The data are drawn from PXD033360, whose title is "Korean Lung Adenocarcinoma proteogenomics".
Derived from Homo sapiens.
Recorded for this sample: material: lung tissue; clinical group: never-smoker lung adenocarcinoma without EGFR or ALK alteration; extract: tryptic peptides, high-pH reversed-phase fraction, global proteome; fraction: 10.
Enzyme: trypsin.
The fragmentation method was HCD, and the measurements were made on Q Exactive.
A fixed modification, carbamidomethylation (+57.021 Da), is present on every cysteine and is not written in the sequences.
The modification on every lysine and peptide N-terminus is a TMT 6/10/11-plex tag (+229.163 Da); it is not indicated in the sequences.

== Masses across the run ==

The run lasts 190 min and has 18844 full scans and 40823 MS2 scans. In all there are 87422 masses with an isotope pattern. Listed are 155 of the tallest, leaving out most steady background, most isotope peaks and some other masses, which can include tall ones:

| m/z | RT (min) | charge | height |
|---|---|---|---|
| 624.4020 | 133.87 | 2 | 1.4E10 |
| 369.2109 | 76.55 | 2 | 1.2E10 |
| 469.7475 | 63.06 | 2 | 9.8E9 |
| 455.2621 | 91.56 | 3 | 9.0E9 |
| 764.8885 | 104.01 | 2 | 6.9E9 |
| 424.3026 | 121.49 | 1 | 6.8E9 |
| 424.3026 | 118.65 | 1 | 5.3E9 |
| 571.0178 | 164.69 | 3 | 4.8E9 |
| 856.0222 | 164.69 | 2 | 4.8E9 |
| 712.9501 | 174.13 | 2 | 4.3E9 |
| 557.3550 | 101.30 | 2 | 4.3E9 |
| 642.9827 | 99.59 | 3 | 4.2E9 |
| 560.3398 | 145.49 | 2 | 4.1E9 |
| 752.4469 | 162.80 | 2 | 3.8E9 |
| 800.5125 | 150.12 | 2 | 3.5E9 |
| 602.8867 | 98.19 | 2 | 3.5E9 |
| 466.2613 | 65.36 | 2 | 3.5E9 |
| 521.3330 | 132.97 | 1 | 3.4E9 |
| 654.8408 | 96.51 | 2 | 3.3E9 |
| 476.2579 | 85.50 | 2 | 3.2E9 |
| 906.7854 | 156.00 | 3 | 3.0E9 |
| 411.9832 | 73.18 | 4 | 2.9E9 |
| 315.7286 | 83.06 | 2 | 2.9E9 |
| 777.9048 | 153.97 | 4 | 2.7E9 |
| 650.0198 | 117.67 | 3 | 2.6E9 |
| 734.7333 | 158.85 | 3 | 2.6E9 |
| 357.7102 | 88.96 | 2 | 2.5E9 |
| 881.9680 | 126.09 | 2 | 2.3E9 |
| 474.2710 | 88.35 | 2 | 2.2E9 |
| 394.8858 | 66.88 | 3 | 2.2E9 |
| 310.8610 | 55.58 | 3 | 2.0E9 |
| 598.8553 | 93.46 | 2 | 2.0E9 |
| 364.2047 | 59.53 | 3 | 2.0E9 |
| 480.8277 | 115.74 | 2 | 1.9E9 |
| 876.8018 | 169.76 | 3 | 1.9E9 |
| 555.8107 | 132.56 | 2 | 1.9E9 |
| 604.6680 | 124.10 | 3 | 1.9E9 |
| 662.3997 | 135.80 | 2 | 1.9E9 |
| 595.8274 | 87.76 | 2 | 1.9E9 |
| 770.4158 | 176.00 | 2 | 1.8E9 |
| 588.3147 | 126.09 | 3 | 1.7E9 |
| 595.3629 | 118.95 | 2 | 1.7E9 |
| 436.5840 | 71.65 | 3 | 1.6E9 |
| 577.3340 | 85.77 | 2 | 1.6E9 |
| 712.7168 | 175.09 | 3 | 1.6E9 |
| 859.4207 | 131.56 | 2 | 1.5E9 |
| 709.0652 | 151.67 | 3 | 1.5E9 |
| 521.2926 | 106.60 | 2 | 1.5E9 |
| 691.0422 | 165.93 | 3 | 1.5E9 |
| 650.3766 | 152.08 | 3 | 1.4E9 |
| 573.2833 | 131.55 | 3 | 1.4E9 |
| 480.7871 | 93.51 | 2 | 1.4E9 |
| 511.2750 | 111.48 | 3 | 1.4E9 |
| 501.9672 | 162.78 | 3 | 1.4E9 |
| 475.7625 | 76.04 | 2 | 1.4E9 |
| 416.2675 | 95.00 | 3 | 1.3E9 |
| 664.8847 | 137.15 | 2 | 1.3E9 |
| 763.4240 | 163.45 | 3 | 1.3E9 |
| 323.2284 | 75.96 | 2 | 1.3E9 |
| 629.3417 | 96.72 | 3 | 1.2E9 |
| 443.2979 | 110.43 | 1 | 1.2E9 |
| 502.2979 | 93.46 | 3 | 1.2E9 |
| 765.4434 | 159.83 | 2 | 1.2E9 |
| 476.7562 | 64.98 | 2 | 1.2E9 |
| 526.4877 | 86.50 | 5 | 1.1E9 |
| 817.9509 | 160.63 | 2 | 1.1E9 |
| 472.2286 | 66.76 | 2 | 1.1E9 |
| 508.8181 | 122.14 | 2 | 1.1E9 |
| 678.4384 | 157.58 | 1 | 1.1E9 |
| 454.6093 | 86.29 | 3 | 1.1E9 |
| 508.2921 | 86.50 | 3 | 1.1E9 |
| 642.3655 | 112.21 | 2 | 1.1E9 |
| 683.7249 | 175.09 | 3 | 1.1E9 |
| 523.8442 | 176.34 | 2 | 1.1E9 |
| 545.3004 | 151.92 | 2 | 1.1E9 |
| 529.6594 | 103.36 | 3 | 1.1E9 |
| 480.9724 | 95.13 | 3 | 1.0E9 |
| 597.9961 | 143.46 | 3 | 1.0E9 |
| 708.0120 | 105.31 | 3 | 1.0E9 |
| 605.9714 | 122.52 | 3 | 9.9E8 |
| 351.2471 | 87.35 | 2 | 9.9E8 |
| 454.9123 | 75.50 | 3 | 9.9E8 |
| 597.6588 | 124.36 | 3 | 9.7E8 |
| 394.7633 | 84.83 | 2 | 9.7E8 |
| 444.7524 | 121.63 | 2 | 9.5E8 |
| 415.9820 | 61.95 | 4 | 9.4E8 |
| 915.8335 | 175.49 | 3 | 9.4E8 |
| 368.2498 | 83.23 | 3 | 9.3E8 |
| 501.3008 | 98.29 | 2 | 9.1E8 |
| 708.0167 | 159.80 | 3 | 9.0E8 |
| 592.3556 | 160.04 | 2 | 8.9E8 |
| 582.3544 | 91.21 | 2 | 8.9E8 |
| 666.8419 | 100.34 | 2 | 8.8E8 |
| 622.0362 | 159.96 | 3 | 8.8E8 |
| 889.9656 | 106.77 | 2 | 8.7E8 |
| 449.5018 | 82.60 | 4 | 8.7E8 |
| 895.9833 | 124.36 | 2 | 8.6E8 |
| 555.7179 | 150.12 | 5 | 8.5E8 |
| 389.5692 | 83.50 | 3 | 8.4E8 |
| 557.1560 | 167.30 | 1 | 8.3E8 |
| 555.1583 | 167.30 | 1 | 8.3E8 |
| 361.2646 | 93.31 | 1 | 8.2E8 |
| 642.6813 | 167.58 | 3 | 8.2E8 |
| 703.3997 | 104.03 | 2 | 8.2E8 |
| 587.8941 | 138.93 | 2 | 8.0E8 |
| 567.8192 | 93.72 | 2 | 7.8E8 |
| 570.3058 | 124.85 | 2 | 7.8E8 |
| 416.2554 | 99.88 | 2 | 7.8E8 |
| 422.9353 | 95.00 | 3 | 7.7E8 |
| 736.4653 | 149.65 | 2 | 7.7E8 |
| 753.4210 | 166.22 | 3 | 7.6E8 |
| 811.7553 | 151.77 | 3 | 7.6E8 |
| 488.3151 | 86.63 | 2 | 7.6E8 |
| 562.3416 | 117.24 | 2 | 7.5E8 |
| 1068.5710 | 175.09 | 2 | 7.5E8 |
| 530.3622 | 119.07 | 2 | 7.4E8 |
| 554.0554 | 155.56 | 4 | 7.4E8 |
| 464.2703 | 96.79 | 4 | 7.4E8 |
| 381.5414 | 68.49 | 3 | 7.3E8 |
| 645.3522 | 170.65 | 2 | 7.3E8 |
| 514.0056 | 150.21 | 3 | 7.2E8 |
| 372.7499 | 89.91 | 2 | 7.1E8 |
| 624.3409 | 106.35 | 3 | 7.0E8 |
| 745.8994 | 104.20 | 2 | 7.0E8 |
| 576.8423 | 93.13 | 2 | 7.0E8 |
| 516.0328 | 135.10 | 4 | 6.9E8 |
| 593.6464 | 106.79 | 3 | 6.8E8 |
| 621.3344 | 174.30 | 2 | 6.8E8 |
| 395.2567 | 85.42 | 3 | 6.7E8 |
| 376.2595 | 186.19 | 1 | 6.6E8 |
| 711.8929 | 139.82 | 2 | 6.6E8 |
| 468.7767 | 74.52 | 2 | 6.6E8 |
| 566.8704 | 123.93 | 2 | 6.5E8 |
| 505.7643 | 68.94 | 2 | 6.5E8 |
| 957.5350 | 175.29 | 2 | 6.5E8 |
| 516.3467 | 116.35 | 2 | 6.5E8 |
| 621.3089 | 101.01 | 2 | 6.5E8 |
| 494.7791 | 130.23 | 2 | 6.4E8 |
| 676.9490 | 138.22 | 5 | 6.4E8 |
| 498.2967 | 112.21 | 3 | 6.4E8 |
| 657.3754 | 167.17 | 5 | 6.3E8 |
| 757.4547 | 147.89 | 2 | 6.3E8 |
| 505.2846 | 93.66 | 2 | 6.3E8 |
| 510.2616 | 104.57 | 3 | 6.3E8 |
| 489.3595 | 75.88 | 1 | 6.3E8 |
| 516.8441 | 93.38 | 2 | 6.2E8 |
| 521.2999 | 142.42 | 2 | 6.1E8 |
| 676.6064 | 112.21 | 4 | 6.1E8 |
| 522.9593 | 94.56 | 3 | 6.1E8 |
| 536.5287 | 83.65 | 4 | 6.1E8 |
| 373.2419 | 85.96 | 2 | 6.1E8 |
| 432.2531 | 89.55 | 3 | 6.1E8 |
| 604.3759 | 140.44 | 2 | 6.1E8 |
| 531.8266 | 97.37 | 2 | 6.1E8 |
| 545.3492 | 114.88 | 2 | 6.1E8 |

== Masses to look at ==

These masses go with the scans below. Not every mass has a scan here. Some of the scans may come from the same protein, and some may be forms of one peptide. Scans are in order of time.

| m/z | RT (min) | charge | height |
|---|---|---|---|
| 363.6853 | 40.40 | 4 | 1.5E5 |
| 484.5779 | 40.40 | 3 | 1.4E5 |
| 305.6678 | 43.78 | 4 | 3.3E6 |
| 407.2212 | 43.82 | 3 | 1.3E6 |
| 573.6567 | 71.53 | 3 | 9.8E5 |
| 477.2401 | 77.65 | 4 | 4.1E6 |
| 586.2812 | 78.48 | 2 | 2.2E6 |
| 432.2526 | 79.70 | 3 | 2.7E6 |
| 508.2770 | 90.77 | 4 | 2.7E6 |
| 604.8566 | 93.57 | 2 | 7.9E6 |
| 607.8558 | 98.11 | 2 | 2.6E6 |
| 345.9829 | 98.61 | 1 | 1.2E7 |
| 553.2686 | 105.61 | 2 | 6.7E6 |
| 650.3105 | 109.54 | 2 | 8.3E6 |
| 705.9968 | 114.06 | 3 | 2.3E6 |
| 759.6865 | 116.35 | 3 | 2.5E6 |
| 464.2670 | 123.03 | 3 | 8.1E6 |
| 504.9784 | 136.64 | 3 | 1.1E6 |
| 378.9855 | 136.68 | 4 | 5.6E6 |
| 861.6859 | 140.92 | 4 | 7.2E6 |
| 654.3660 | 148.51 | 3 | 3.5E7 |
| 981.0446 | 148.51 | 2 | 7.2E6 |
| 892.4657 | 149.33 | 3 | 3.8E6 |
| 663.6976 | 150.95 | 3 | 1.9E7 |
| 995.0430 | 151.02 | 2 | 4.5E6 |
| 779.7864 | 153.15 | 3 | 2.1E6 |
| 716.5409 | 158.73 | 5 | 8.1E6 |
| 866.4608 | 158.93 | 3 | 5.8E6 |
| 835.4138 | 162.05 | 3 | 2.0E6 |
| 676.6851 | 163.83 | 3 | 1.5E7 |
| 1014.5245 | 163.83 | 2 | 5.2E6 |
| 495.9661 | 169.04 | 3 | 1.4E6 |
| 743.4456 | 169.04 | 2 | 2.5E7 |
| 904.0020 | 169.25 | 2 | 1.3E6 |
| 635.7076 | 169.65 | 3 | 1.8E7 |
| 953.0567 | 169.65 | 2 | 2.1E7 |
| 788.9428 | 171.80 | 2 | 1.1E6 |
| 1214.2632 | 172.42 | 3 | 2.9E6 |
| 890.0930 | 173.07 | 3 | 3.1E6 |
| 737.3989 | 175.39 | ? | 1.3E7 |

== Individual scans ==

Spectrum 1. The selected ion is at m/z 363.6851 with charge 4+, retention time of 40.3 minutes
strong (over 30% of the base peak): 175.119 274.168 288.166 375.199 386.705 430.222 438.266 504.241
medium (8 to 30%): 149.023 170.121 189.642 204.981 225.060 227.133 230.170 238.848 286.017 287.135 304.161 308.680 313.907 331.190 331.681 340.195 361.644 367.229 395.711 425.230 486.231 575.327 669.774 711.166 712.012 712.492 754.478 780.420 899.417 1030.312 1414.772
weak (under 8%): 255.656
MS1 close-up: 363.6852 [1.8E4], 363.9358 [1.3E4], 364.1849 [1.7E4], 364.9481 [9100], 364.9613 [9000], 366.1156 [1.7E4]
Fragment matches: y1 (175.119) | y2 (304.161) | y3 (375.199) | y4 (504.241) | b1 (367.229) | b2 (438.266) | b3 (575.327) | b3(2+) (288.166) | b4(2+) (331.681) | b5(2+) (395.711) | y2-17 (287.135) | y4-18 (486.231) | b5-18(2+) (386.705) | b6-18(2+) (430.222) | intact tag (230.170)
Assignment: HAHSQSAEAER
Estimated probability: 0.99
Other contenders: n/a

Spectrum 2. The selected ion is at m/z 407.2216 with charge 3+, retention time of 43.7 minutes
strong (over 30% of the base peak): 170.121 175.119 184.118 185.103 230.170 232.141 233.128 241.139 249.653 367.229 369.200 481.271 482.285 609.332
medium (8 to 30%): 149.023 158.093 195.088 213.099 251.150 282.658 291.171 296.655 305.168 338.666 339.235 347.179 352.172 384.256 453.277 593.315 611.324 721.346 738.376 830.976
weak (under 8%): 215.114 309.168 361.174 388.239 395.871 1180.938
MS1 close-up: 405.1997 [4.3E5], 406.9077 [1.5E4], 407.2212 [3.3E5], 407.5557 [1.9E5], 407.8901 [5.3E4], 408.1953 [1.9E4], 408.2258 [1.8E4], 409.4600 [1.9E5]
Fragment matches: y1 (175.119) | y2 (232.141) | y3 (369.200) | y3(2+) (185.103) | y4 (482.285) | y5 (611.324) | b1 (367.229) | b1(2+) (184.118) | b2 (481.271) | b2(2+) (241.139) | b3 (609.332) | b3(2+) (305.168) | b4 (738.376) | y1-17 (158.093) | y2-17 (215.114) | y3-17 (352.172) | y5-18 (593.315) | b3-17(2+) (296.655) | b4-17 (721.346) | b4-17(2+) (361.174) | a1 (339.235) | a2 (453.277) | internal HG (195.088) | internal LH (251.150) | intact tag (230.170)
Assignment: HNQELHGR
Estimated probability: 0.99
Other contenders: n/a

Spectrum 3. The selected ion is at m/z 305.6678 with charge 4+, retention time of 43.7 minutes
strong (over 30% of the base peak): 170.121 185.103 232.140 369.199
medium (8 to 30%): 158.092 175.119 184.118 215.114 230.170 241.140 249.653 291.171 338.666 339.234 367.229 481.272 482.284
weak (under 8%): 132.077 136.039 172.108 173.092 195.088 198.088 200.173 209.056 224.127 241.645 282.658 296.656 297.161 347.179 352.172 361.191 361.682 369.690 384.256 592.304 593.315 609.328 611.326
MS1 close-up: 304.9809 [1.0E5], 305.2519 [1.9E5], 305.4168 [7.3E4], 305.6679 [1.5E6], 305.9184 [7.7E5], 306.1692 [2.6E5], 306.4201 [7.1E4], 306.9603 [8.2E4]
The same neutral mass as scan 2, at another charge and at about the same time. The peaks in common include scan 2's b2(2+), b3, y1, y2, y3, y3(2+), y4 and y5.
Fragment matches: y1 (175.119) | y2 (232.140) | y3 (369.199) | y3(2+) (185.103) | y4 (482.284) | y4(2+) (241.645) | y5 (611.326) | b1 (367.229) | b1(2+) (184.118) | b2 (481.272) | b2(2+) (241.140) | b3 (609.328) | b4(2+) (369.690) | y1-17 (158.092) | y2-17 (215.114) | y3-17 (352.172) | y5-18 (593.315) | y5-18(2+) (297.161) | y6-18(2+) (361.191) | y6-17(2+) (361.682) | b3-17 (592.304) | b3-17(2+) (296.656) | a1 (339.234) | internal HG (195.088) | intact tag (230.170)
Assignment: HNQELHGR
Estimated probability: 0.99
Other contenders: n/a

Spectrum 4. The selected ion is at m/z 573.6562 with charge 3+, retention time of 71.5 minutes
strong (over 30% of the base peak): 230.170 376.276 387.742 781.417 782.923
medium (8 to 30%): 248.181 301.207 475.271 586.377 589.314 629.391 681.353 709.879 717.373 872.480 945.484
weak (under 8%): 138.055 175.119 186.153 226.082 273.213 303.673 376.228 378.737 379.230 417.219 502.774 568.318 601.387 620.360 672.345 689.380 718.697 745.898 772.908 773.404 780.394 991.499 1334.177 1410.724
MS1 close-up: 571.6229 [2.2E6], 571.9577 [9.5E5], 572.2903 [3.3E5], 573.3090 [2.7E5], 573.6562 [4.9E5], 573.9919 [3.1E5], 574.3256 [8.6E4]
Fragment matches: y1 (376.276) | y4(2+) (387.742) | y10(2+) (709.879) | b1 (301.207) | b3 (475.271) | b4 (589.314) | b5 (717.373) | b7 (945.484) | b10(2+) (672.345) | y3-17 (629.391) | y4-17(2+) (379.230) | y5-17 (872.480) | a1 (273.213) | a5 (689.380) | intact tag (230.170)
Assignment: ASSNQIDQNRK
Estimated probability: 0.90
Other contenders: n/a

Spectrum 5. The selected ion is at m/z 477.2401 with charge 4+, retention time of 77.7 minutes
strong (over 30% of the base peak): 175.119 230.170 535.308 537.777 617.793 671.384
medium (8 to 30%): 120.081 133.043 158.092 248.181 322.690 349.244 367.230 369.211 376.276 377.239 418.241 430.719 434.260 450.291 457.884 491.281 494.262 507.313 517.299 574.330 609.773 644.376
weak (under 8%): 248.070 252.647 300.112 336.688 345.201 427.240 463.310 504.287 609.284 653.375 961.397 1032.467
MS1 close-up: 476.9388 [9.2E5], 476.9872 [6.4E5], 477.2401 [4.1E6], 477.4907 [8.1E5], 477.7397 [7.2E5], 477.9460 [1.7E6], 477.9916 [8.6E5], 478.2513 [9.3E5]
Fragment matches: y1 (175.119) | y4 (418.241) | y6 (574.330) | y7 (671.384) | y9(2+) (494.262) | y10(2+) (537.777) | y11(2+) (617.793) | y12(3+) (457.884) | b1 (377.239) | b3 (535.308) | b4(2+) (336.688) | y1-17 (158.092) | y7-18 (653.375) | b8-18(2+) (609.284) | b8-17(2+) (609.773) | a1 (349.244) | a2 (450.291) | a3 (507.313) | internal CS (248.070) | imm. F (120.081) | imm. C(cam) (133.043) | intact tag (230.170)
Assignment: FTGHCSCRPGVSGVR
Estimated probability: 0.98
Other contenders: n/a

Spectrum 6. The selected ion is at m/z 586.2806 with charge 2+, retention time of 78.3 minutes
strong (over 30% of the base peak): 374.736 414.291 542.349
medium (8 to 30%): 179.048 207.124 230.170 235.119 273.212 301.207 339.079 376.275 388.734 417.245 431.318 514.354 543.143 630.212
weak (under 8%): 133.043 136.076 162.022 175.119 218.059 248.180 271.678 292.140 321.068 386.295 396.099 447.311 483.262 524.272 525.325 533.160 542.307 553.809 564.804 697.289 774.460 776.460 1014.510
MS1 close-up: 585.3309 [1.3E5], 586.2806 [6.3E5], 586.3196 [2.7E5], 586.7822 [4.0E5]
Fragment matches: y1 (179.048) | y2 (339.079) | y3 (396.099) | y4 (533.160) | y5 (630.212) | b1 (301.207) | b2 (414.291) | b3 (542.349) | b5 (776.460) | b5(2+) (388.734) | b6(2+) (417.245) | y2-18 (321.068) | b3-17 (525.325) | a1 (273.212) | a2 (386.295) | a3 (514.354) | internal PH-28 (207.124) | internal GC (218.059) | internal PH (235.119) | internal PHG (292.140) | imm. C(cam) (133.043) | intact tag (230.170)
Assignment: ALQPHGCC
Estimated probability: 0.99
Other contenders: n/a

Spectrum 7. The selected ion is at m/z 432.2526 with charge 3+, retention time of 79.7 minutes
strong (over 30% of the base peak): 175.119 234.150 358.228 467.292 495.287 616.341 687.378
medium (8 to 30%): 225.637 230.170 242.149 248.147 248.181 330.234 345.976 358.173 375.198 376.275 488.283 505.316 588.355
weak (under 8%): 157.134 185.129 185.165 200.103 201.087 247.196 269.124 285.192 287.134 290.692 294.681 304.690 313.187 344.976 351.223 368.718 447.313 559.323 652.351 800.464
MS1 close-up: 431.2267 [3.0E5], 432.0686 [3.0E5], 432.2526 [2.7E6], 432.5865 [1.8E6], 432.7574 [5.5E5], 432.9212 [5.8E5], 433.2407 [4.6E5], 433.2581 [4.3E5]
Fragment matches: y1 (175.119) | y3 (375.198) | y4 (488.283) | y5 (559.323) | y6 (616.341) | y7 (687.378) | y8 (800.464) | b1 (358.228) | b2 (495.287) | b2(2+) (248.147) | b3(2+) (304.690) | b5(2+) (368.718) | y2-17 (287.134) | y3-17 (358.173) | a1 (330.234) | a2 (467.292) | internal LA-28 (157.134) | internal LA (185.129) | internal AGA (200.103) | internal AE (201.087) | internal LAG (242.149) | internal LAGA (313.187) | intact tag (230.170)
Assignment: QHLAGAIAER
Estimated probability: 0.99
Other contenders: n/a

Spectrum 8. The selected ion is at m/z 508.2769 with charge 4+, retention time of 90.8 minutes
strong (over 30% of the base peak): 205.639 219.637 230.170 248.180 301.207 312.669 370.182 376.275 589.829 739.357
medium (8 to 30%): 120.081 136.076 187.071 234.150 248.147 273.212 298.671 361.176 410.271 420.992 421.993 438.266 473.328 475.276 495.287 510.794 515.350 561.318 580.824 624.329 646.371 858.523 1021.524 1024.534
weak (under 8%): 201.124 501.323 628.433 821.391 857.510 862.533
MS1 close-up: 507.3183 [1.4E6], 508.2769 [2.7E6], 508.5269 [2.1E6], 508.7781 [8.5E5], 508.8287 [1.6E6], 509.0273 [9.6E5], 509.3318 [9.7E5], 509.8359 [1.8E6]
Fragment matches: y1 (376.275) | y6(2+) (475.276) | y7(2+) (510.794) | y8(2+) (561.318) | y9(2+) (589.829) | y10(2+) (646.371) | b1 (301.207) | b2 (438.266) | b2(2+) (219.637) | b3 (495.287) | b3(2+) (248.147) | b4 (624.329) | b4(2+) (312.669) | b5 (739.357) | b5(2+) (370.182) | y2-17 (515.350) | y3-17 (628.433) | y9-18(2+) (580.824) | b5-18(2+) (361.176) | a1 (273.212) | a2 (410.271) | internal GQ(+0.98) (187.071) | intact tag (230.170)
Assignment: AHGQ(+0.98)DLGTAGSCLRK
Estimated probability: 0.99
Other contenders: n/a

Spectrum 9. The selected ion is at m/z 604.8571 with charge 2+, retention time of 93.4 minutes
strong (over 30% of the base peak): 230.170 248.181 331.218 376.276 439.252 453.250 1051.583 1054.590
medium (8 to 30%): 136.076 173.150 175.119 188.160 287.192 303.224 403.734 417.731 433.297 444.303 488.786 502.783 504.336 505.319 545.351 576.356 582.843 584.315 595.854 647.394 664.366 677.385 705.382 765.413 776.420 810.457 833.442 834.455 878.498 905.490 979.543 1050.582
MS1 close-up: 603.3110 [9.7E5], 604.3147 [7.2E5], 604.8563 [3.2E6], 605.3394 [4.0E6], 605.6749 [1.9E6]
Fragment matches: y1 (376.276) | y2 (433.297) | y3 (504.336) | y4 (664.366) | y5 (765.413) | y6 (878.498) | b1 (331.218) | b2 (444.303) | b3 (545.351) | b4 (705.382) | b5 (776.420) | b6 (833.442) | a1 (303.224) | a4 (677.385) | precursor-18(2+) (595.854) | intact tag (230.170)
Assignment: TLTCAGK
Estimated probability: 0.99
Other contenders: n/a

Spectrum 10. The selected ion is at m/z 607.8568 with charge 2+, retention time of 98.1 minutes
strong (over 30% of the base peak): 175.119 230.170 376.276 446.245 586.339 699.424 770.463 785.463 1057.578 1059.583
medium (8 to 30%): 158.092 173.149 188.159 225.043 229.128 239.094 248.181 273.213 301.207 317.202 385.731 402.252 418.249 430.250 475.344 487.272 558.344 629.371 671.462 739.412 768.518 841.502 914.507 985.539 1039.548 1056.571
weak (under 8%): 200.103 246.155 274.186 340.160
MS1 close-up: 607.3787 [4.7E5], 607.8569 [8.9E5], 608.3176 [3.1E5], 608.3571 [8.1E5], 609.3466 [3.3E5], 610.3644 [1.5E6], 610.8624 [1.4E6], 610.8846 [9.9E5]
Fragment matches: y1 (175.119) | y2 (246.155) | y6 (629.371) | y8 (785.463) | y9 (914.507) | b1 (301.207) | b2 (430.250) | b3 (487.272) | b4 (586.339) | b5 (699.424) | b6 (770.463) | b7 (841.502) | y1-17 (158.092) | y2-17 (229.128) | a1 (273.213) | a2 (402.252) | a4 (558.344) | internal AQ (200.103) | intact tag (230.170)
Assignment: AQ(+0.98)GVLAAQAR
Estimated probability: 0.99
Other contenders: n/a

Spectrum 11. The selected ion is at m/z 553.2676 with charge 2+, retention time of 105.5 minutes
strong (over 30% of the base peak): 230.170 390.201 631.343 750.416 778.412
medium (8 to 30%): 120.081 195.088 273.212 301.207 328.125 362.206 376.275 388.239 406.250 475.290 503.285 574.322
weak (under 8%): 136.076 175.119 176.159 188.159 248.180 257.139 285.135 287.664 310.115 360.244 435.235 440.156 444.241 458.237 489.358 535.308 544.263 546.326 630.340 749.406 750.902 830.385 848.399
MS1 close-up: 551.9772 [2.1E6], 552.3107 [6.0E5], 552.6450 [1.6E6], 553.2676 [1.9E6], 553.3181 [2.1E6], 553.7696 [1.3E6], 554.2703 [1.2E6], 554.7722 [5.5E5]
Fragment matches: y3 (328.125) | b1 (390.201) | b2 (503.285) | b3 (574.322) | b4 (631.343) | b5 (778.412) | b6(2+) (458.237) | y3-18 (310.115) | a1 (362.206) | a2 (475.290) | a3 (546.326) | a5 (750.416) | precursor-18(2+) (544.263) | internal HG (195.088) | internal FH-28 (257.139) | internal FH (285.135) | imm. F (120.081) | intact tag (230.170)
Assignment: CIAGFHGD
Estimated probability: 0.99
Other contenders: n/a

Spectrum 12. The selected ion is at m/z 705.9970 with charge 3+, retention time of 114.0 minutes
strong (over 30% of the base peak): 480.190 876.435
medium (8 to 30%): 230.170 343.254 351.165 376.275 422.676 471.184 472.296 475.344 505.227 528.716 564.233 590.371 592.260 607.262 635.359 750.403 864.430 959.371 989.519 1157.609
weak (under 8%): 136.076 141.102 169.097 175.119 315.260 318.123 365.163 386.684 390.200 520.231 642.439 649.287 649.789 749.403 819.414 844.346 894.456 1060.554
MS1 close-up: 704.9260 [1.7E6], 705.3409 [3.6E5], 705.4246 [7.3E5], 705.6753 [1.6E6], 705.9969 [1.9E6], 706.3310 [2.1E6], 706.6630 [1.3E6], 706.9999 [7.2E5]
Fragment matches: y1 (175.119) | y4 (520.231) | y5 (607.262) | y7 (819.414) | y8 (876.435) | y9 (989.519) | y10 (1060.554) | y11 (1157.609) | b1 (390.200) | b2 (505.227) | b3 (592.260) | b4(2+) (365.163) | b5 (844.346) | b5(2+) (422.676) | b6 (959.371) | b6(2+) (480.190) | b7(2+) (528.716) | b8(2+) (564.233) | b10(2+) (649.287) | y2-17 (318.123) | b6-18(2+) (471.184) | internal PA-28 (141.102) | internal PA (169.097) | intact tag (230.170) | b10(2+)+i (649.789)
Assignment: CDSHDDPALGLVSGQCR
Estimated probability: 0.99
Other contenders: n/a

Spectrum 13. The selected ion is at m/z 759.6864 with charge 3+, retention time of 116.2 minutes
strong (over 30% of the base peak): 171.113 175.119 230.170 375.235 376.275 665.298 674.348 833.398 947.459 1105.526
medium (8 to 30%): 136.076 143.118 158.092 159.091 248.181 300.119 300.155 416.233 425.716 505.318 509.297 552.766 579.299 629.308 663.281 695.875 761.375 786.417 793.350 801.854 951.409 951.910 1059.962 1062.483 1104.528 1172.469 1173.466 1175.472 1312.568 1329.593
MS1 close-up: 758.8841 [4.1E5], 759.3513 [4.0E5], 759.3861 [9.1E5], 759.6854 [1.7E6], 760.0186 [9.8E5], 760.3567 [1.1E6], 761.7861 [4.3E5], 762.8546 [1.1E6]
Fragment matches: y1 (175.119) | y3 (375.235) | y6 (674.348) | y7 (761.375) | y8 (947.459) | y9 (1062.483) | b2 (416.233) | b3 (579.299) | b5(2+) (425.716) | b9 (1329.593) | b9(2+) (665.298) | b11(2+) (801.854) | b14(2+) (951.409) | y1-17 (158.092) | b5-17 (833.398) | b9-17 (1312.568) | internal PSD (300.119) | imm. Y (136.076) | imm. W (159.091) | intact tag (230.170) | b14(2+)+i (951.910)
Assignment: GEYRDYSNDWSPSDTVR with an M+1 precursor
Estimated probability: 0.99
Other contenders: n/a

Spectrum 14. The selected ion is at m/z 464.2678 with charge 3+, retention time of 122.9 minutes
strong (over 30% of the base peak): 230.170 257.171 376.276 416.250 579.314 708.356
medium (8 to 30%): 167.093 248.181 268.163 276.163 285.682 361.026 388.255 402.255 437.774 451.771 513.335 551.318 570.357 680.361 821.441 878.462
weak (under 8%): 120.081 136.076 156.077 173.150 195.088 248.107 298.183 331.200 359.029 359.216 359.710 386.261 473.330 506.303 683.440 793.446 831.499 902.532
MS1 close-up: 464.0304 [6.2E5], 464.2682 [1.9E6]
Fragment matches: y1 (376.276) | y2 (513.335) | y2(2+) (257.171) | y3 (570.357) | y3(2+) (285.682) | y4 (683.440) | b1 (416.250) | b2 (579.314) | b3 (708.356) | b4 (821.441) | b5 (878.462) | a1 (388.255) | a2 (551.318) | a3 (680.361) | a4 (793.446) | internal GH-28 (167.093) | internal GH (195.088) | imm. Y (136.076) | intact tag (230.170)
Assignment: WYELGHK
Estimated probability: 0.99
Other contenders: n/a

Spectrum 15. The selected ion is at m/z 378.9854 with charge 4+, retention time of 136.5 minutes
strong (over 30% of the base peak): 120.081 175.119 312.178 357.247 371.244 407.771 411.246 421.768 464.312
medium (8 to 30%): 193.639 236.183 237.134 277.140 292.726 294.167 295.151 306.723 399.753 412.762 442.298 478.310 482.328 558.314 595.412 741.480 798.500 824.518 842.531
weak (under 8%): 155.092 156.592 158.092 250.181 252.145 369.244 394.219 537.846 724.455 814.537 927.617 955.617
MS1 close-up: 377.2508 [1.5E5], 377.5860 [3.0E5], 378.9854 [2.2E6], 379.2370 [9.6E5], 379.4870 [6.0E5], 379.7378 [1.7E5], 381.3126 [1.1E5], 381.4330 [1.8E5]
Fragment matches: y1 (175.119) | y2 (312.178) | y2(2+) (156.592) | y3 (411.246) | y4 (558.314) | b1(2+) (193.639) | b2(2+) (250.181) | b3(2+) (306.723) | b4 (741.480) | b4(2+) (371.244) | b5 (842.531) | b5(2+) (421.768) | b6 (955.617) | b6(2+) (478.310) | y1-17 (158.092) | y2-18 (294.167) | y2-17 (295.151) | y3-17 (394.219) | b2-17 (482.328) | b3-17 (595.412) | b4-17 (724.455) | b5-18 (824.518) | b5-18(2+) (412.762) | a5 (814.537) | a6 (927.617) | internal VH (237.134) | imm. F (120.081)
Assignment: RLLETLFVHR
Estimated probability: 0.99
Other contenders: n/a

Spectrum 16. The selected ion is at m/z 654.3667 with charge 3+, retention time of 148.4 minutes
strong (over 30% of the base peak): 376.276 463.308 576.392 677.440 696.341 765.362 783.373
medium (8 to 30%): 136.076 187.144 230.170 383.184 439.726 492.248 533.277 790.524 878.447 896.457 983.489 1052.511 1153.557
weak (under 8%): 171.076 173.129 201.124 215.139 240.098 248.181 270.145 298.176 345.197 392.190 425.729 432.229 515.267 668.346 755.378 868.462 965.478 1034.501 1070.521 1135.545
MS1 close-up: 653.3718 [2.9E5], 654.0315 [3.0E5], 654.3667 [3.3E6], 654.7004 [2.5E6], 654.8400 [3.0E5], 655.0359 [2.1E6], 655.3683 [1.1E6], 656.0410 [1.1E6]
Fragment matches: y1 (376.276) | y2 (463.308) | y3 (576.392) | y4 (677.440) | y5 (790.524) | b1 (345.197) | b2 (432.229) | b3 (533.277) | b4 (696.341) | b5 (783.373) | b6 (896.457) | b7 (983.489) | b8 (1070.521) | b3-18 (515.267) | b5-18 (765.362) | b6-18 (878.447) | b7-18 (965.478) | b8-18 (1052.511) | b9-18 (1153.557) | a4 (668.346) | a5 (755.378) | a6 (868.462) | internal SL-28 (173.129) | internal TL-28 (187.144) | internal SL (201.124) | internal TL (215.139) | imm. Y (136.076) | intact tag (230.170)
Assignment: DSTYSLSSTLTLSK
Estimated probability: 0.99
Other contenders: n/a

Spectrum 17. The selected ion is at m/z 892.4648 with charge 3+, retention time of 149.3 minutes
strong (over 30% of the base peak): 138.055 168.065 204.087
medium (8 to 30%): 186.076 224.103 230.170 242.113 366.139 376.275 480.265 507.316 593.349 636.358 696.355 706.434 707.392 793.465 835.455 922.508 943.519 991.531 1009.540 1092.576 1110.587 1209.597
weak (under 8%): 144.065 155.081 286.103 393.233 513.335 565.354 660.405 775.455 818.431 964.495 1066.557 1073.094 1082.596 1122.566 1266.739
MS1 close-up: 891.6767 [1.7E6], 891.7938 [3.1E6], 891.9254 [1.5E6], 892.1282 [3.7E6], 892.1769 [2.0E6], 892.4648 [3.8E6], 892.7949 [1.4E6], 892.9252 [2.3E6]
Fragment matches: y1 (376.275) | y2 (507.316) | y3 (636.358) | y4 (707.392) | y5 (835.455) | y6 (964.495) | y8 (1122.566) | y9 (1209.597) | b1 (393.233) | b2 (480.265) | b3 (593.349) | b4 (706.434) | b5 (793.465) | b6 (922.508) | b7 (1009.540) | b8 (1110.587) | y5-17 (818.431) | y11-18(2+) (696.355) | b5-18 (775.455) | b7-18 (991.531) | b8-18 (1092.576) | a3 (565.354) | a8 (1082.596) | internal PG (155.081) | internal PGS-18 (224.103) | internal PGS (242.113) | intact tag (230.170)
Assignment: YSILSESTPGSLSGTEQAEMK with an M+2 precursor
Estimated probability: 0.99
Other contenders: n/a

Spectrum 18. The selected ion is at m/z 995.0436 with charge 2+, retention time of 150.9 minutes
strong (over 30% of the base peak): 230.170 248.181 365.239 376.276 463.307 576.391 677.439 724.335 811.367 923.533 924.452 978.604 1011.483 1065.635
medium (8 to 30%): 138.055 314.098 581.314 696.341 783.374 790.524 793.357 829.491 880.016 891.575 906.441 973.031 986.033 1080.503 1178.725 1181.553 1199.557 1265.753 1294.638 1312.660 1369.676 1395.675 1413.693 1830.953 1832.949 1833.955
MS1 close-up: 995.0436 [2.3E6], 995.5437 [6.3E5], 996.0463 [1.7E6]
Fragment matches: y1 (376.276) | y2 (463.307) | y3 (576.391) | y4 (677.439) | y5 (790.524) | y6 (891.575) | y7 (978.604) | y8 (1065.635) | y9 (1178.725) | y10 (1265.753) | b4 (724.335) | b5 (811.367) | b6 (924.452) | b7 (1011.483) | b9 (1199.557) | b11 (1413.693) | b5-18 (793.357) | b6-18 (906.441) | b8-18 (1080.503) | b9-18 (1181.553) | b10-18 (1294.638) | b11-18 (1395.675) | a4 (696.341) | a5 (783.374) | precursor-18(2+) (986.033) | intact tag (230.170)
Assignment: DST(+27.99)YSLSSTLTLSK
Estimated probability: 0.45
Other contenders: DS(+27.99)TYSLSSTLTLSK (0.40)
Localization is not certain.

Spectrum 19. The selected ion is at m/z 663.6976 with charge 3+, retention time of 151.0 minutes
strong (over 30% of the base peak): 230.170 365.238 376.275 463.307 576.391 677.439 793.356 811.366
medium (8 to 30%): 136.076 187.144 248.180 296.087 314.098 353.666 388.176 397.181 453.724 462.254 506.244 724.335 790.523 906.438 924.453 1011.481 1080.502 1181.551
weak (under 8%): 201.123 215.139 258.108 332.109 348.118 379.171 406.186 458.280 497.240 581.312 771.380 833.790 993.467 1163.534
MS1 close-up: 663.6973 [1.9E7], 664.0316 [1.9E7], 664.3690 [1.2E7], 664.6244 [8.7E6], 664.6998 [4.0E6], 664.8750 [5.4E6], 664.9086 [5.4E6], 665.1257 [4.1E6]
Fragment matches: y1 (376.275) | y2 (463.307) | y3 (576.391) | y4 (677.439) | y5 (790.523) | b4 (724.335) | b5 (811.366) | b6 (924.453) | b7 (1011.481) | b5-18 (793.356) | b6-18 (906.438) | b7-18 (993.467) | b8-18 (1080.502) | b9-18 (1181.551) | internal TL-28 (187.144) | internal SL (201.123) | internal TL (215.139) | imm. Y (136.076) | intact tag (230.170)
Assignment: DST(+27.99)YSLSSTLTLSK
Estimated probability: 0.45
Other contenders: DS(+27.99)TYSLSSTLTLSK (0.40)
Localization is not certain.

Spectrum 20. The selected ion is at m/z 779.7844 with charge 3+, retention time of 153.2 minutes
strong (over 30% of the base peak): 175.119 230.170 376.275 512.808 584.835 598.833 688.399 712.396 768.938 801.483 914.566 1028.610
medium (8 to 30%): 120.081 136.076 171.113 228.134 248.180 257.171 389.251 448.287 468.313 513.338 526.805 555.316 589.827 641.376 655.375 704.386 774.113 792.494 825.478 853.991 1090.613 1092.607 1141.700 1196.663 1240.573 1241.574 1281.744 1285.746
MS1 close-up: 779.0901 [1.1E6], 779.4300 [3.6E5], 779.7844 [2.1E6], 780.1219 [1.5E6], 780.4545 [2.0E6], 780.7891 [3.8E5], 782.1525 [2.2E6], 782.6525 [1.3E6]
Fragment matches: y1 (175.119) | y3 (389.251) | y6 (688.399) | y7 (801.483) | y8 (914.566) | y9 (1028.610) | y10 (1141.700) | y12 (1285.746) | b7(2+) (526.805) | b8(2+) (555.316) | b9 (1196.663) | b9(2+) (598.833) | b10(2+) (655.375) | b11(2+) (712.396) | b12(2+) (768.938) | b13(2+) (825.478) | b14(2+) (853.991) | b2-17 (468.313) | b5-17 (792.494) | b8-17 (1092.607) | b9-18(2+) (589.827) | precursor-17(3+) (774.113) | internal LG (171.113) | internal LN (228.134) | intact tag (230.170)
Assignment: VRPLNNEGSLNLLGLETIR
Estimated probability: 0.99
Other contenders: n/a

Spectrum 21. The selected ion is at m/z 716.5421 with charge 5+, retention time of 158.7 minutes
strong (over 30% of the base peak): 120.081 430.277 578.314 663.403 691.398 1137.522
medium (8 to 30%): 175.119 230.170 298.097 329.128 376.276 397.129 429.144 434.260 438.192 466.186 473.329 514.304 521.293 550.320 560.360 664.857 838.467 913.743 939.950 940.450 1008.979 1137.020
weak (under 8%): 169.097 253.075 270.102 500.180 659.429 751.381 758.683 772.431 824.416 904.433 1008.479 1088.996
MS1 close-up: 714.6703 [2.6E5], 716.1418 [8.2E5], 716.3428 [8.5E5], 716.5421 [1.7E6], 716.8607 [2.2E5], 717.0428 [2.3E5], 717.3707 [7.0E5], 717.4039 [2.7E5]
Fragment matches: y1 (175.119) | y4 (430.277) | y7 (772.431) | y9(2+) (514.304) | y11(2+) (664.857) | y14(2+) (824.416) | y15(2+) (904.433) | y16(2+) (939.950) | y17(2+) (1008.479) | y19(2+) (1137.020) | b2 (434.260) | b3 (521.293) | b4 (578.314) | b5 (691.398) | b6 (838.467) | a4 (550.320) | a5 (663.403) | internal PA (169.097) | internal CH-28 (270.102) | internal CH (298.097) | internal PAC (329.128) | internal PACH (466.186) | imm. F (120.081) | intact tag (230.170) | y16(2+)+i (940.450) | y17(2+)+i (1008.979) | y19(2+)+i (1137.522)
Assignment: GFSGIFPACHPCHACFGDWDRVVQDLAAR with an M+3 precursor
Estimated probability: 0.99
Other contenders: n/a

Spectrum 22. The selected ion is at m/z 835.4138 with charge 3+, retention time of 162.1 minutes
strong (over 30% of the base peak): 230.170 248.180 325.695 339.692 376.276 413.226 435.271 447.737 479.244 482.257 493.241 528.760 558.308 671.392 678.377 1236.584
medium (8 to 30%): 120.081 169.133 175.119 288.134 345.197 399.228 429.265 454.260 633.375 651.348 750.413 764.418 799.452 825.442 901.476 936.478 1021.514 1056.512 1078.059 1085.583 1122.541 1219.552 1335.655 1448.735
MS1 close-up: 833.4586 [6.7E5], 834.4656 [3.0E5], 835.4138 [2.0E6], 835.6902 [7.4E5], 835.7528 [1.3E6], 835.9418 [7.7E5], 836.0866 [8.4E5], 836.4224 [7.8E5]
Fragment matches: y1 (175.119) | y3 (435.271) | y5 (651.348) | y6 (750.413) | y8 (936.478) | y10 (1122.541) | y11 (1236.584) | y12 (1335.655) | y13 (1448.735) | b1 (345.197) | b2 (482.257) | b4 (678.377) | b4(2+) (339.692) | b5 (825.442) | b5(2+) (413.226) | b6(2+) (493.241) | b7 (1056.512) | b7(2+) (528.760) | y11-17 (1219.552) | a2 (454.260) | imm. F (120.081) | intact tag (230.170)
Assignment: DHPVFCALVNGEGEVTDFLR
Estimated probability: 0.90
Other contenders: n/a

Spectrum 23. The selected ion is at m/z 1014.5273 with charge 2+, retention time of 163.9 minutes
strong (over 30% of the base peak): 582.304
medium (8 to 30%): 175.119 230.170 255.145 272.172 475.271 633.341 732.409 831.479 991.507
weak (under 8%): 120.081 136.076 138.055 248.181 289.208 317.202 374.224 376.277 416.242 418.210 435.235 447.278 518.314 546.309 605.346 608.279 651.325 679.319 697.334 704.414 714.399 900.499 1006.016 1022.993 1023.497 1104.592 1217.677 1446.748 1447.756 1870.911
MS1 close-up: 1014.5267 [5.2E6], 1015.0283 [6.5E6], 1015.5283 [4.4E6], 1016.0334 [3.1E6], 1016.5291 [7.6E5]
Fragment matches: y1 (175.119) | y2 (272.172) | y3 (435.235) | y4 (582.304) | y5 (697.334) | b1 (317.202) | b2 (374.224) | b3 (475.271) | b4 (546.309) | b5 (633.341) | b6 (732.409) | b7 (831.479) | b8 (991.507) | b9 (1104.592) | b10 (1217.677) | b12 (1446.748) | y2-17 (255.145) | y3-17 (418.210) | b6-18 (714.399) | a1 (289.208) | a3 (447.278) | a4 (518.314) | a5 (605.346) | a6 (704.414) | precursor-17(2+) (1006.016) | imm. F (120.081) | imm. Y (136.076) | intact tag (230.170) | b12+i (1447.756)
Assignment: SGTASVVCLLNN(+0.98)FYPR
Estimated probability: 0.98
Other contenders: n/a

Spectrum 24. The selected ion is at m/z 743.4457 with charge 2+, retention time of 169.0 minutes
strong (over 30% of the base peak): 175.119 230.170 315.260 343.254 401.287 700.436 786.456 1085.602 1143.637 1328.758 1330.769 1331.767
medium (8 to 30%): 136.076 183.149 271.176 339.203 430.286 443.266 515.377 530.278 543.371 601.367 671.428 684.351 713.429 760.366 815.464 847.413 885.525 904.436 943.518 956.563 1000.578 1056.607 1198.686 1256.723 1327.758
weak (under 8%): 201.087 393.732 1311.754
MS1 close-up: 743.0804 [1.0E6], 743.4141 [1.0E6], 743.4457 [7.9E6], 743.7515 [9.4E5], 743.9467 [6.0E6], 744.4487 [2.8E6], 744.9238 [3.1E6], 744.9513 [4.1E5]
Fragment matches: y1 (175.119) | y3 (401.287) | y5 (601.367) | y6 (700.436) | y7 (815.464) | y8 (943.518) | y9 (1056.607) | y10 (1143.637) | b1 (343.254) | b2 (430.286) | b3 (543.371) | b4 (671.428) | b5 (786.456) | b6 (885.525) | b7 (956.563) | b8 (1085.602) | b9 (1198.686) | y2-17 (271.176) | a1 (315.260) | a3 (515.377) | internal AE (201.087) | intact tag (230.170)
Assignment: LSLQDVAELIR
Estimated probability: 0.99
Other contenders: n/a

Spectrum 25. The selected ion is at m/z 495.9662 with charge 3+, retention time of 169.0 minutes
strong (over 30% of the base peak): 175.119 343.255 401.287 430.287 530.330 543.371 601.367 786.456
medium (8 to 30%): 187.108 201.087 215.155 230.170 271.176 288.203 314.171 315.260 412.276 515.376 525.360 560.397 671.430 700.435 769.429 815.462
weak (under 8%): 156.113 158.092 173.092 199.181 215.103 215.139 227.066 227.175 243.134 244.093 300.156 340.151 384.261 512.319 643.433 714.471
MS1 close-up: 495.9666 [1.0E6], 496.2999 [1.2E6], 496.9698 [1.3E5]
The same neutral mass as scan 24, at another charge and at about the same time. Shared peaks include that scan's b3, b4, b5, y1, y3, y5, y6 and y7.
Fragment matches: y1 (175.119) | y2 (288.203) | y3 (401.287) | y4 (530.330) | y5 (601.367) | y6 (700.435) | y7 (815.462) | b1 (343.255) | b2 (430.287) | b3 (543.371) | b4 (671.430) | b5 (786.456) | y1-17 (158.092) | y2-17 (271.176) | y3-17 (384.261) | y4-18 (512.319) | b2-18 (412.276) | b3-18 (525.360) | b5-17 (769.429) | a1 (315.260) | a3 (515.376) | a4 (643.433) | internal AE-28 (173.092) | internal DV-28 (187.108) | internal LI-28 (199.181) | internal AE (201.087) | internal DV (215.103) | internal EL-28 (215.139) | internal LI (227.175) | internal EL (243.134) | internal QD (244.093) | internal VAE (300.156) | internal AEL (314.171) | intact tag (230.170)
Assignment: LSLQDVAELIR
Estimated probability: 0.99
Other contenders: n/a

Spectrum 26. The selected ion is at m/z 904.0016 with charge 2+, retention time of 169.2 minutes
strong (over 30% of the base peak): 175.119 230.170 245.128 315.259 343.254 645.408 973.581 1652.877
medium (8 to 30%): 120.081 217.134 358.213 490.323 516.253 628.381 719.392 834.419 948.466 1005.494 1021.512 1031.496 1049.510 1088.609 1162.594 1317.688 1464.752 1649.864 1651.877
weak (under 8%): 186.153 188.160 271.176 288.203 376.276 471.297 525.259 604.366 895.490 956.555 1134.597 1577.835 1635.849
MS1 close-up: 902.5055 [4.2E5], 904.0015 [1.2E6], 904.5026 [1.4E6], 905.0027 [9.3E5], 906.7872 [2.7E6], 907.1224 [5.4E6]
Fragment matches: y1 (175.119) | y2 (288.203) | y5 (645.408) | y8 (973.581) | y9 (1088.609) | y11 (1317.688) | y12 (1464.752) | b1 (343.254) | b2 (490.323) | b3 (604.366) | b4 (719.392) | b5 (834.419) | b6 (948.466) | b7 (1049.510) | b8 (1162.594) | y2-17 (271.176) | y5-17 (628.381) | y8-17 (956.555) | b7-18 (1031.496) | a1 (315.259) | a7 (1021.512) | a8 (1134.597) | precursor-17(2+) (895.490) | internal PF-28 (217.134) | internal PF (245.128) | internal IPF (358.213) | internal IPFI (471.297) | imm. F (120.081) | intact tag (230.170)
Assignment: LFNDDNTIPFIIR
Estimated probability: 0.99
Other contenders: n/a

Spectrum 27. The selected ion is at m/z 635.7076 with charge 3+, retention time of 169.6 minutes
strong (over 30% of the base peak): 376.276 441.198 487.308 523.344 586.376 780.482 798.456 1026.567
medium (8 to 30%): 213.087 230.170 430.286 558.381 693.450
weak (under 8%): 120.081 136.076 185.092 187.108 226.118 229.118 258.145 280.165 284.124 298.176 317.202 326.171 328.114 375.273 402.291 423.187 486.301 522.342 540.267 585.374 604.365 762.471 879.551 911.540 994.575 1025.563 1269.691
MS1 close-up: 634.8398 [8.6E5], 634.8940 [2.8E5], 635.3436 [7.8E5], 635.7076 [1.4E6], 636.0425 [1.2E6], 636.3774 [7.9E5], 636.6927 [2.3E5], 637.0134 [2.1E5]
Fragment matches: y1 (376.276) | y2 (523.344) | y4 (693.450) | y5 (780.482) | y6 (879.551) | y7 (994.575) | b1 (317.202) | b2 (430.286) | b3 (487.308) | b4 (586.376) | b6 (798.456) | b7 (911.540) | b8 (1026.567) | b11 (1269.691) | y5-18 (762.471) | a2 (402.291) | a4 (558.381) | internal PD-28 (185.092) | internal VS (187.108) | internal PD (213.087) | internal DL (229.118) | internal SGL (258.145) | internal PDL (326.171) | internal PDLD (441.198) | internal PDLDV (540.267) | imm. F (120.081) | intact tag (230.170)
Assignment: SLGVPDLDVSGLFK
Estimated probability: 0.99
Other contenders: n/a

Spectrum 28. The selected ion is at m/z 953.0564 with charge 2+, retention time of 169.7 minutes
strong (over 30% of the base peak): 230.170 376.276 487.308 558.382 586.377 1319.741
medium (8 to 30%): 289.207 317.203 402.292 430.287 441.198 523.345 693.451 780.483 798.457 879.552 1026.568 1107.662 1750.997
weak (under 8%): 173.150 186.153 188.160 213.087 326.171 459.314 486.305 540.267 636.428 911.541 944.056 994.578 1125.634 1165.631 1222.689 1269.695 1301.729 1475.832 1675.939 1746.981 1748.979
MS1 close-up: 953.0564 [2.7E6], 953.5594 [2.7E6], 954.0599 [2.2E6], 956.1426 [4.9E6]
The same neutral mass as scan 27, at another charge and at about the same time. Recurring here: scan 27's b8, b11, y1, y2, y4, y5, y6 and y7.
Fragment matches: y1 (376.276) | y2 (523.345) | y3 (636.428) | y4 (693.451) | y5 (780.483) | y6 (879.552) | y7 (994.578) | y8 (1107.662) | y9 (1222.689) | y10 (1319.741) | y12 (1475.832) | b1 (317.203) | b2 (430.287) | b3 (487.308) | b4 (586.377) | b6 (798.457) | b7 (911.541) | b8 (1026.568) | b9 (1125.634) | b11 (1269.695) | y10-18 (1301.729) | a1 (289.207) | a2 (402.292) | a3 (459.314) | a4 (558.382) | precursor-18(2+) (944.056) | internal PD (213.087) | internal PDL (326.171) | internal PDLD (441.198) | internal PDLDV (540.267) | intact tag (230.170)
Assignment: SLGVPDLDVSGLFK
Estimated probability: 0.99
Other contenders: n/a

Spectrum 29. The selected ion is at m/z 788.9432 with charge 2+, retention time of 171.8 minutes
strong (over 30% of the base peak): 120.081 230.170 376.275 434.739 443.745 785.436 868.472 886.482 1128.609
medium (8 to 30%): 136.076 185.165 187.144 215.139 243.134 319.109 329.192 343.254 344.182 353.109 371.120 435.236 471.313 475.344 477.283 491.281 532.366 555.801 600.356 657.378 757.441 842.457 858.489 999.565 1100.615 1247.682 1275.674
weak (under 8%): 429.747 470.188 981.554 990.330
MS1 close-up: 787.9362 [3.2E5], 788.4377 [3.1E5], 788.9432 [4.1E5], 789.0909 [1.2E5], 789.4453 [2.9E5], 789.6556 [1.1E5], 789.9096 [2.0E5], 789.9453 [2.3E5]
Fragment matches: b1 (343.254) | b2 (471.313) | b3 (600.356) | b4 (657.378) | b5 (785.436) | b6 (886.482) | b7 (999.565) | b8 (1128.609) | b9 (1275.674) | b6-18 (868.472) | b7-18 (981.554) | a5 (757.441) | a6 (858.489) | a8 (1100.615) | a9 (1247.682) | internal TL-28 (187.144) | internal TL (215.139) | internal LE (243.134) | internal TLE (344.182) | imm. F (120.081) | intact tag (230.170)
Assignment: LQEGQTLEFLVA
Estimated probability: 0.99
Other contenders: n/a

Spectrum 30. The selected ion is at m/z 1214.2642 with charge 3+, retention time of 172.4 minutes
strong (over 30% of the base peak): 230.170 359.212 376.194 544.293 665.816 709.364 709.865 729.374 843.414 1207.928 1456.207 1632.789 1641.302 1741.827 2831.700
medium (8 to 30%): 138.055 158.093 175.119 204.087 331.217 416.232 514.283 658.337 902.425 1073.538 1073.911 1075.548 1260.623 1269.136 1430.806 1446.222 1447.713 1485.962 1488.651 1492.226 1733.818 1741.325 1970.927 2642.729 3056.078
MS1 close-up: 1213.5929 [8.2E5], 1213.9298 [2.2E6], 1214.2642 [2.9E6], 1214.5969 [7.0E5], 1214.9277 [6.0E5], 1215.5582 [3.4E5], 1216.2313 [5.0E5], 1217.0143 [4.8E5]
Fragment matches: y1 (175.119) | y4 (376.194) | y10 (1075.548) | y13(2+) (709.364) | b1 (359.212) | b2 (416.232) | b3 (544.293) | b4 (658.337) | b5 (729.374) | b6 (843.414) | y1-17 (158.093) | a1 (331.217) | precursor-17(3+) (1207.928) | intact tag (230.170) | y13(2+)+i (709.865)
Assignment: EGQNANMENLYTALQSIDRGEIVNMLEGSGR with an M+2 precursor
Estimated probability: 0.45
Other contenders: EGQNANMEN(+0.98)LYTALQSIDRGEIVNMLEGSGR with an M+1 precursor (0.30); EGQNANMENLYTALQ(+0.98)SIDRGEIVNMLEGSGR with an M+1 precursor (0.15)
Deamidation and a 13C precursor both add about 1 Da.

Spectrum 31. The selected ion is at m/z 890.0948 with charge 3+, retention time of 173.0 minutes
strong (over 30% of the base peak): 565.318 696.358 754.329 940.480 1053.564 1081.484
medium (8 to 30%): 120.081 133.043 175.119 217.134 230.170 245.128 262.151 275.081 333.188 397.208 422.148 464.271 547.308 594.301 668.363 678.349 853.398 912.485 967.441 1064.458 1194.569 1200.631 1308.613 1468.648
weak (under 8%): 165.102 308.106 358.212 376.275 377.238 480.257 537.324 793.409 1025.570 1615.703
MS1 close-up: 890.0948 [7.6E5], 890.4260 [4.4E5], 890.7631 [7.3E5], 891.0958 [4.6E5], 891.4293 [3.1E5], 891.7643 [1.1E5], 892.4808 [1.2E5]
Fragment matches: y1 (175.119) | y2 (262.151) | y3 (333.188) | y4 (480.257) | y5 (594.301) | y6 (754.329) | y7 (853.398) | y8 (967.441) | y9 (1081.484) | y10 (1194.569) | y11 (1308.613) | y12 (1468.648) | y13 (1615.703) | b1 (377.238) | b2 (464.271) | b3 (565.318) | b4 (696.358) | b5 (793.409) | b6 (940.480) | b7 (1053.564) | b8 (1200.631) | y9-17 (1064.458) | b3-18 (547.308) | b4-18 (678.349) | a3 (537.324) | a4 (668.363) | a6 (912.485) | a7 (1025.570) | internal PF-28 (217.134) | internal PF (245.128) | internal CN (275.081) | internal FC (308.106) | internal PFL (358.212) | internal FCN (422.148) | imm. F (120.081) | imm. C(cam) (133.043) | intact tag (230.170)
Assignment: FSTMPFLFCNINNVCNFASR
Estimated probability: 0.99
Other contenders: n/a

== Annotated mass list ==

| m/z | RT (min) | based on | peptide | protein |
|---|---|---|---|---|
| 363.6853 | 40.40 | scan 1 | HAHSQSAEAER | LAMB2 |
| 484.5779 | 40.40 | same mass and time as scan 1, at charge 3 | HAHSQSAEAER | LAMB2 |
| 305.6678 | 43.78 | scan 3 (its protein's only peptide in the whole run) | HNQELHGR | TRIOBP (rests on one peptide) |
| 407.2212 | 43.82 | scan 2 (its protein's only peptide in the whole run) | HNQELHGR | TRIOBP (rests on one peptide) |
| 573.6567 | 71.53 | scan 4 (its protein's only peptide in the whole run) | ASSNQIDQNRK | TTC14 (rests on one peptide) |
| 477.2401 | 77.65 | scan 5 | FTGHCSCRPGVSGVR | LAMB2 |
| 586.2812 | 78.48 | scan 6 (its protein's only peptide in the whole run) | ALQPHGCC | Mgu (rests on one peptide) |
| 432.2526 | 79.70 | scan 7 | QHLAGAIAER | LAMB2 |
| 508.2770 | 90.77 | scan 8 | AHGQ(+0.98)DLGTAGSCLRK | COL4A1 |
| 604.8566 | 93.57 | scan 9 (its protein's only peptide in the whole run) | TLTCAGK | TMEM181 (rests on one peptide) |
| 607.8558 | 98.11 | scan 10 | AQ(+0.98)GVLAAQAR | LAMB2 |
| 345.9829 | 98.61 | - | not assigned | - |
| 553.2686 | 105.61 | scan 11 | CIAGFHGD | LAMB2 |
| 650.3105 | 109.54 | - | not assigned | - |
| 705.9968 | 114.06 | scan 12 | CDSHDDPALGLVSGQCR | LAMB2 |
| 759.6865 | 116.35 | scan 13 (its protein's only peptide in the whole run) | GEYRDYSNDWSPSDTVR with an M+1 precursor | VIPAS39 (rests on one peptide) |
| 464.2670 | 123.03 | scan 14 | WYELGHK | ASPH |
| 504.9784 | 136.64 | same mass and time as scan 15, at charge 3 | RLLETLFVHR | TECR |
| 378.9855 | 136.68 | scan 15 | RLLETLFVHR | TECR |
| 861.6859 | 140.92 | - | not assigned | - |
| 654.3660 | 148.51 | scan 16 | DSTYSLSSTLTLSK | Immunoglobulin kappa light chain (P0DOX7) (or a close relative) |
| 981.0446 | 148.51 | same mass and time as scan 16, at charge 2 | DSTYSLSSTLTLSK | Immunoglobulin kappa light chain (P0DOX7) (or a close relative) |
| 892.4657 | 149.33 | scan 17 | YSILSESTPGSLSGTEQAEMK with an M+2 precursor | ANK1 |
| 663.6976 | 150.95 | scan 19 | DST(+27.99)YSLSSTLTLSK (site uncertain) | Immunoglobulin kappa light chain (P0DOX7) (or a close relative) |
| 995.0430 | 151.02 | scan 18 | DST(+27.99)YSLSSTLTLSK (site uncertain) | Immunoglobulin kappa light chain (P0DOX7) (or a close relative) |
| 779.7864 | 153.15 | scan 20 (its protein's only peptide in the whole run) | VRPLNNEGSLNLLGLETIR | CDC42BPA (rests on one peptide) |
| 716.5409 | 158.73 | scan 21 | GFSGIFPACHPCHACFGDWDRVVQDLAAR with an M+3 precursor | LAMB2 |
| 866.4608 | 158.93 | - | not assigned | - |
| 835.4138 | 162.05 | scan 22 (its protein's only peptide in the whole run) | DHPVFCALVNGEGEVTDFLR | SUPT6H (rests on one peptide) |
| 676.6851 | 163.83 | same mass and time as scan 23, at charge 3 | SGTASVVCLLNN(+0.98)FYPR | Immunoglobulin kappa light chain (P0DOX7) (or a close relative) |
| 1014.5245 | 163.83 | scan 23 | SGTASVVCLLNN(+0.98)FYPR | Immunoglobulin kappa light chain (P0DOX7) (or a close relative) |
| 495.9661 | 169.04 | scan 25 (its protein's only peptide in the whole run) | LSLQDVAELIR | SIRT3 (rests on one peptide) |
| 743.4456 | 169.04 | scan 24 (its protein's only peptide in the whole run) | LSLQDVAELIR | SIRT3 (rests on one peptide) |
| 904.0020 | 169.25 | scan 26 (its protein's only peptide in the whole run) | LFNDDNTIPFIIR | SRBD1 (rests on one peptide) |
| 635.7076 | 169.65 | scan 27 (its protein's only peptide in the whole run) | SLGVPDLDVSGLFK | LPCAT2 (rests on one peptide) |
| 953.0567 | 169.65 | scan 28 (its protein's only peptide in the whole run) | SLGVPDLDVSGLFK | LPCAT2 (rests on one peptide) |
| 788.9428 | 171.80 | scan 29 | LQEGQTLEFLVA | LAMB2 |
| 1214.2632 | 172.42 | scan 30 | EGQNANMENLYTALQSIDRGEIVNMLEGSGR with an M+2 precursor (uncertain) | ANK1 |
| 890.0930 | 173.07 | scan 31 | FSTMPFLFCNINNVCNFASR | COL4A1 |
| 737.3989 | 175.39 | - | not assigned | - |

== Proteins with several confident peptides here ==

- Scans 1, 5, 7, 10, 11, 12, 21 and 29: 8 peptides of Laminin subunit beta-2 (LAMB2, P55268). These scans cover residues 423-439, 602-613, 908-915, 1158-1172, 1179-1207, 1335-1345, 1553-1562 and 1721-1730 of its 1798 residues.
- Scans 8 and 31: 2 peptides of Collagen alpha-1(IV) chain (COL4A1, P02462). These scans cover residues 1482-1516 of its 1669 residues.
- Scans 16, 18, 19 and 23: 2 peptides of Immunoglobulin kappa light chain (P0DOX7). These scans cover residues 127-142 and 170-183 of its 214 residues. Each could also come from a close relative.
- Scans 17 and 30: 2 peptides of Ankyrin-1 (ANK1, P16157). These scans cover residues 1386-1406 and 1458-1488 of its 1881 residues.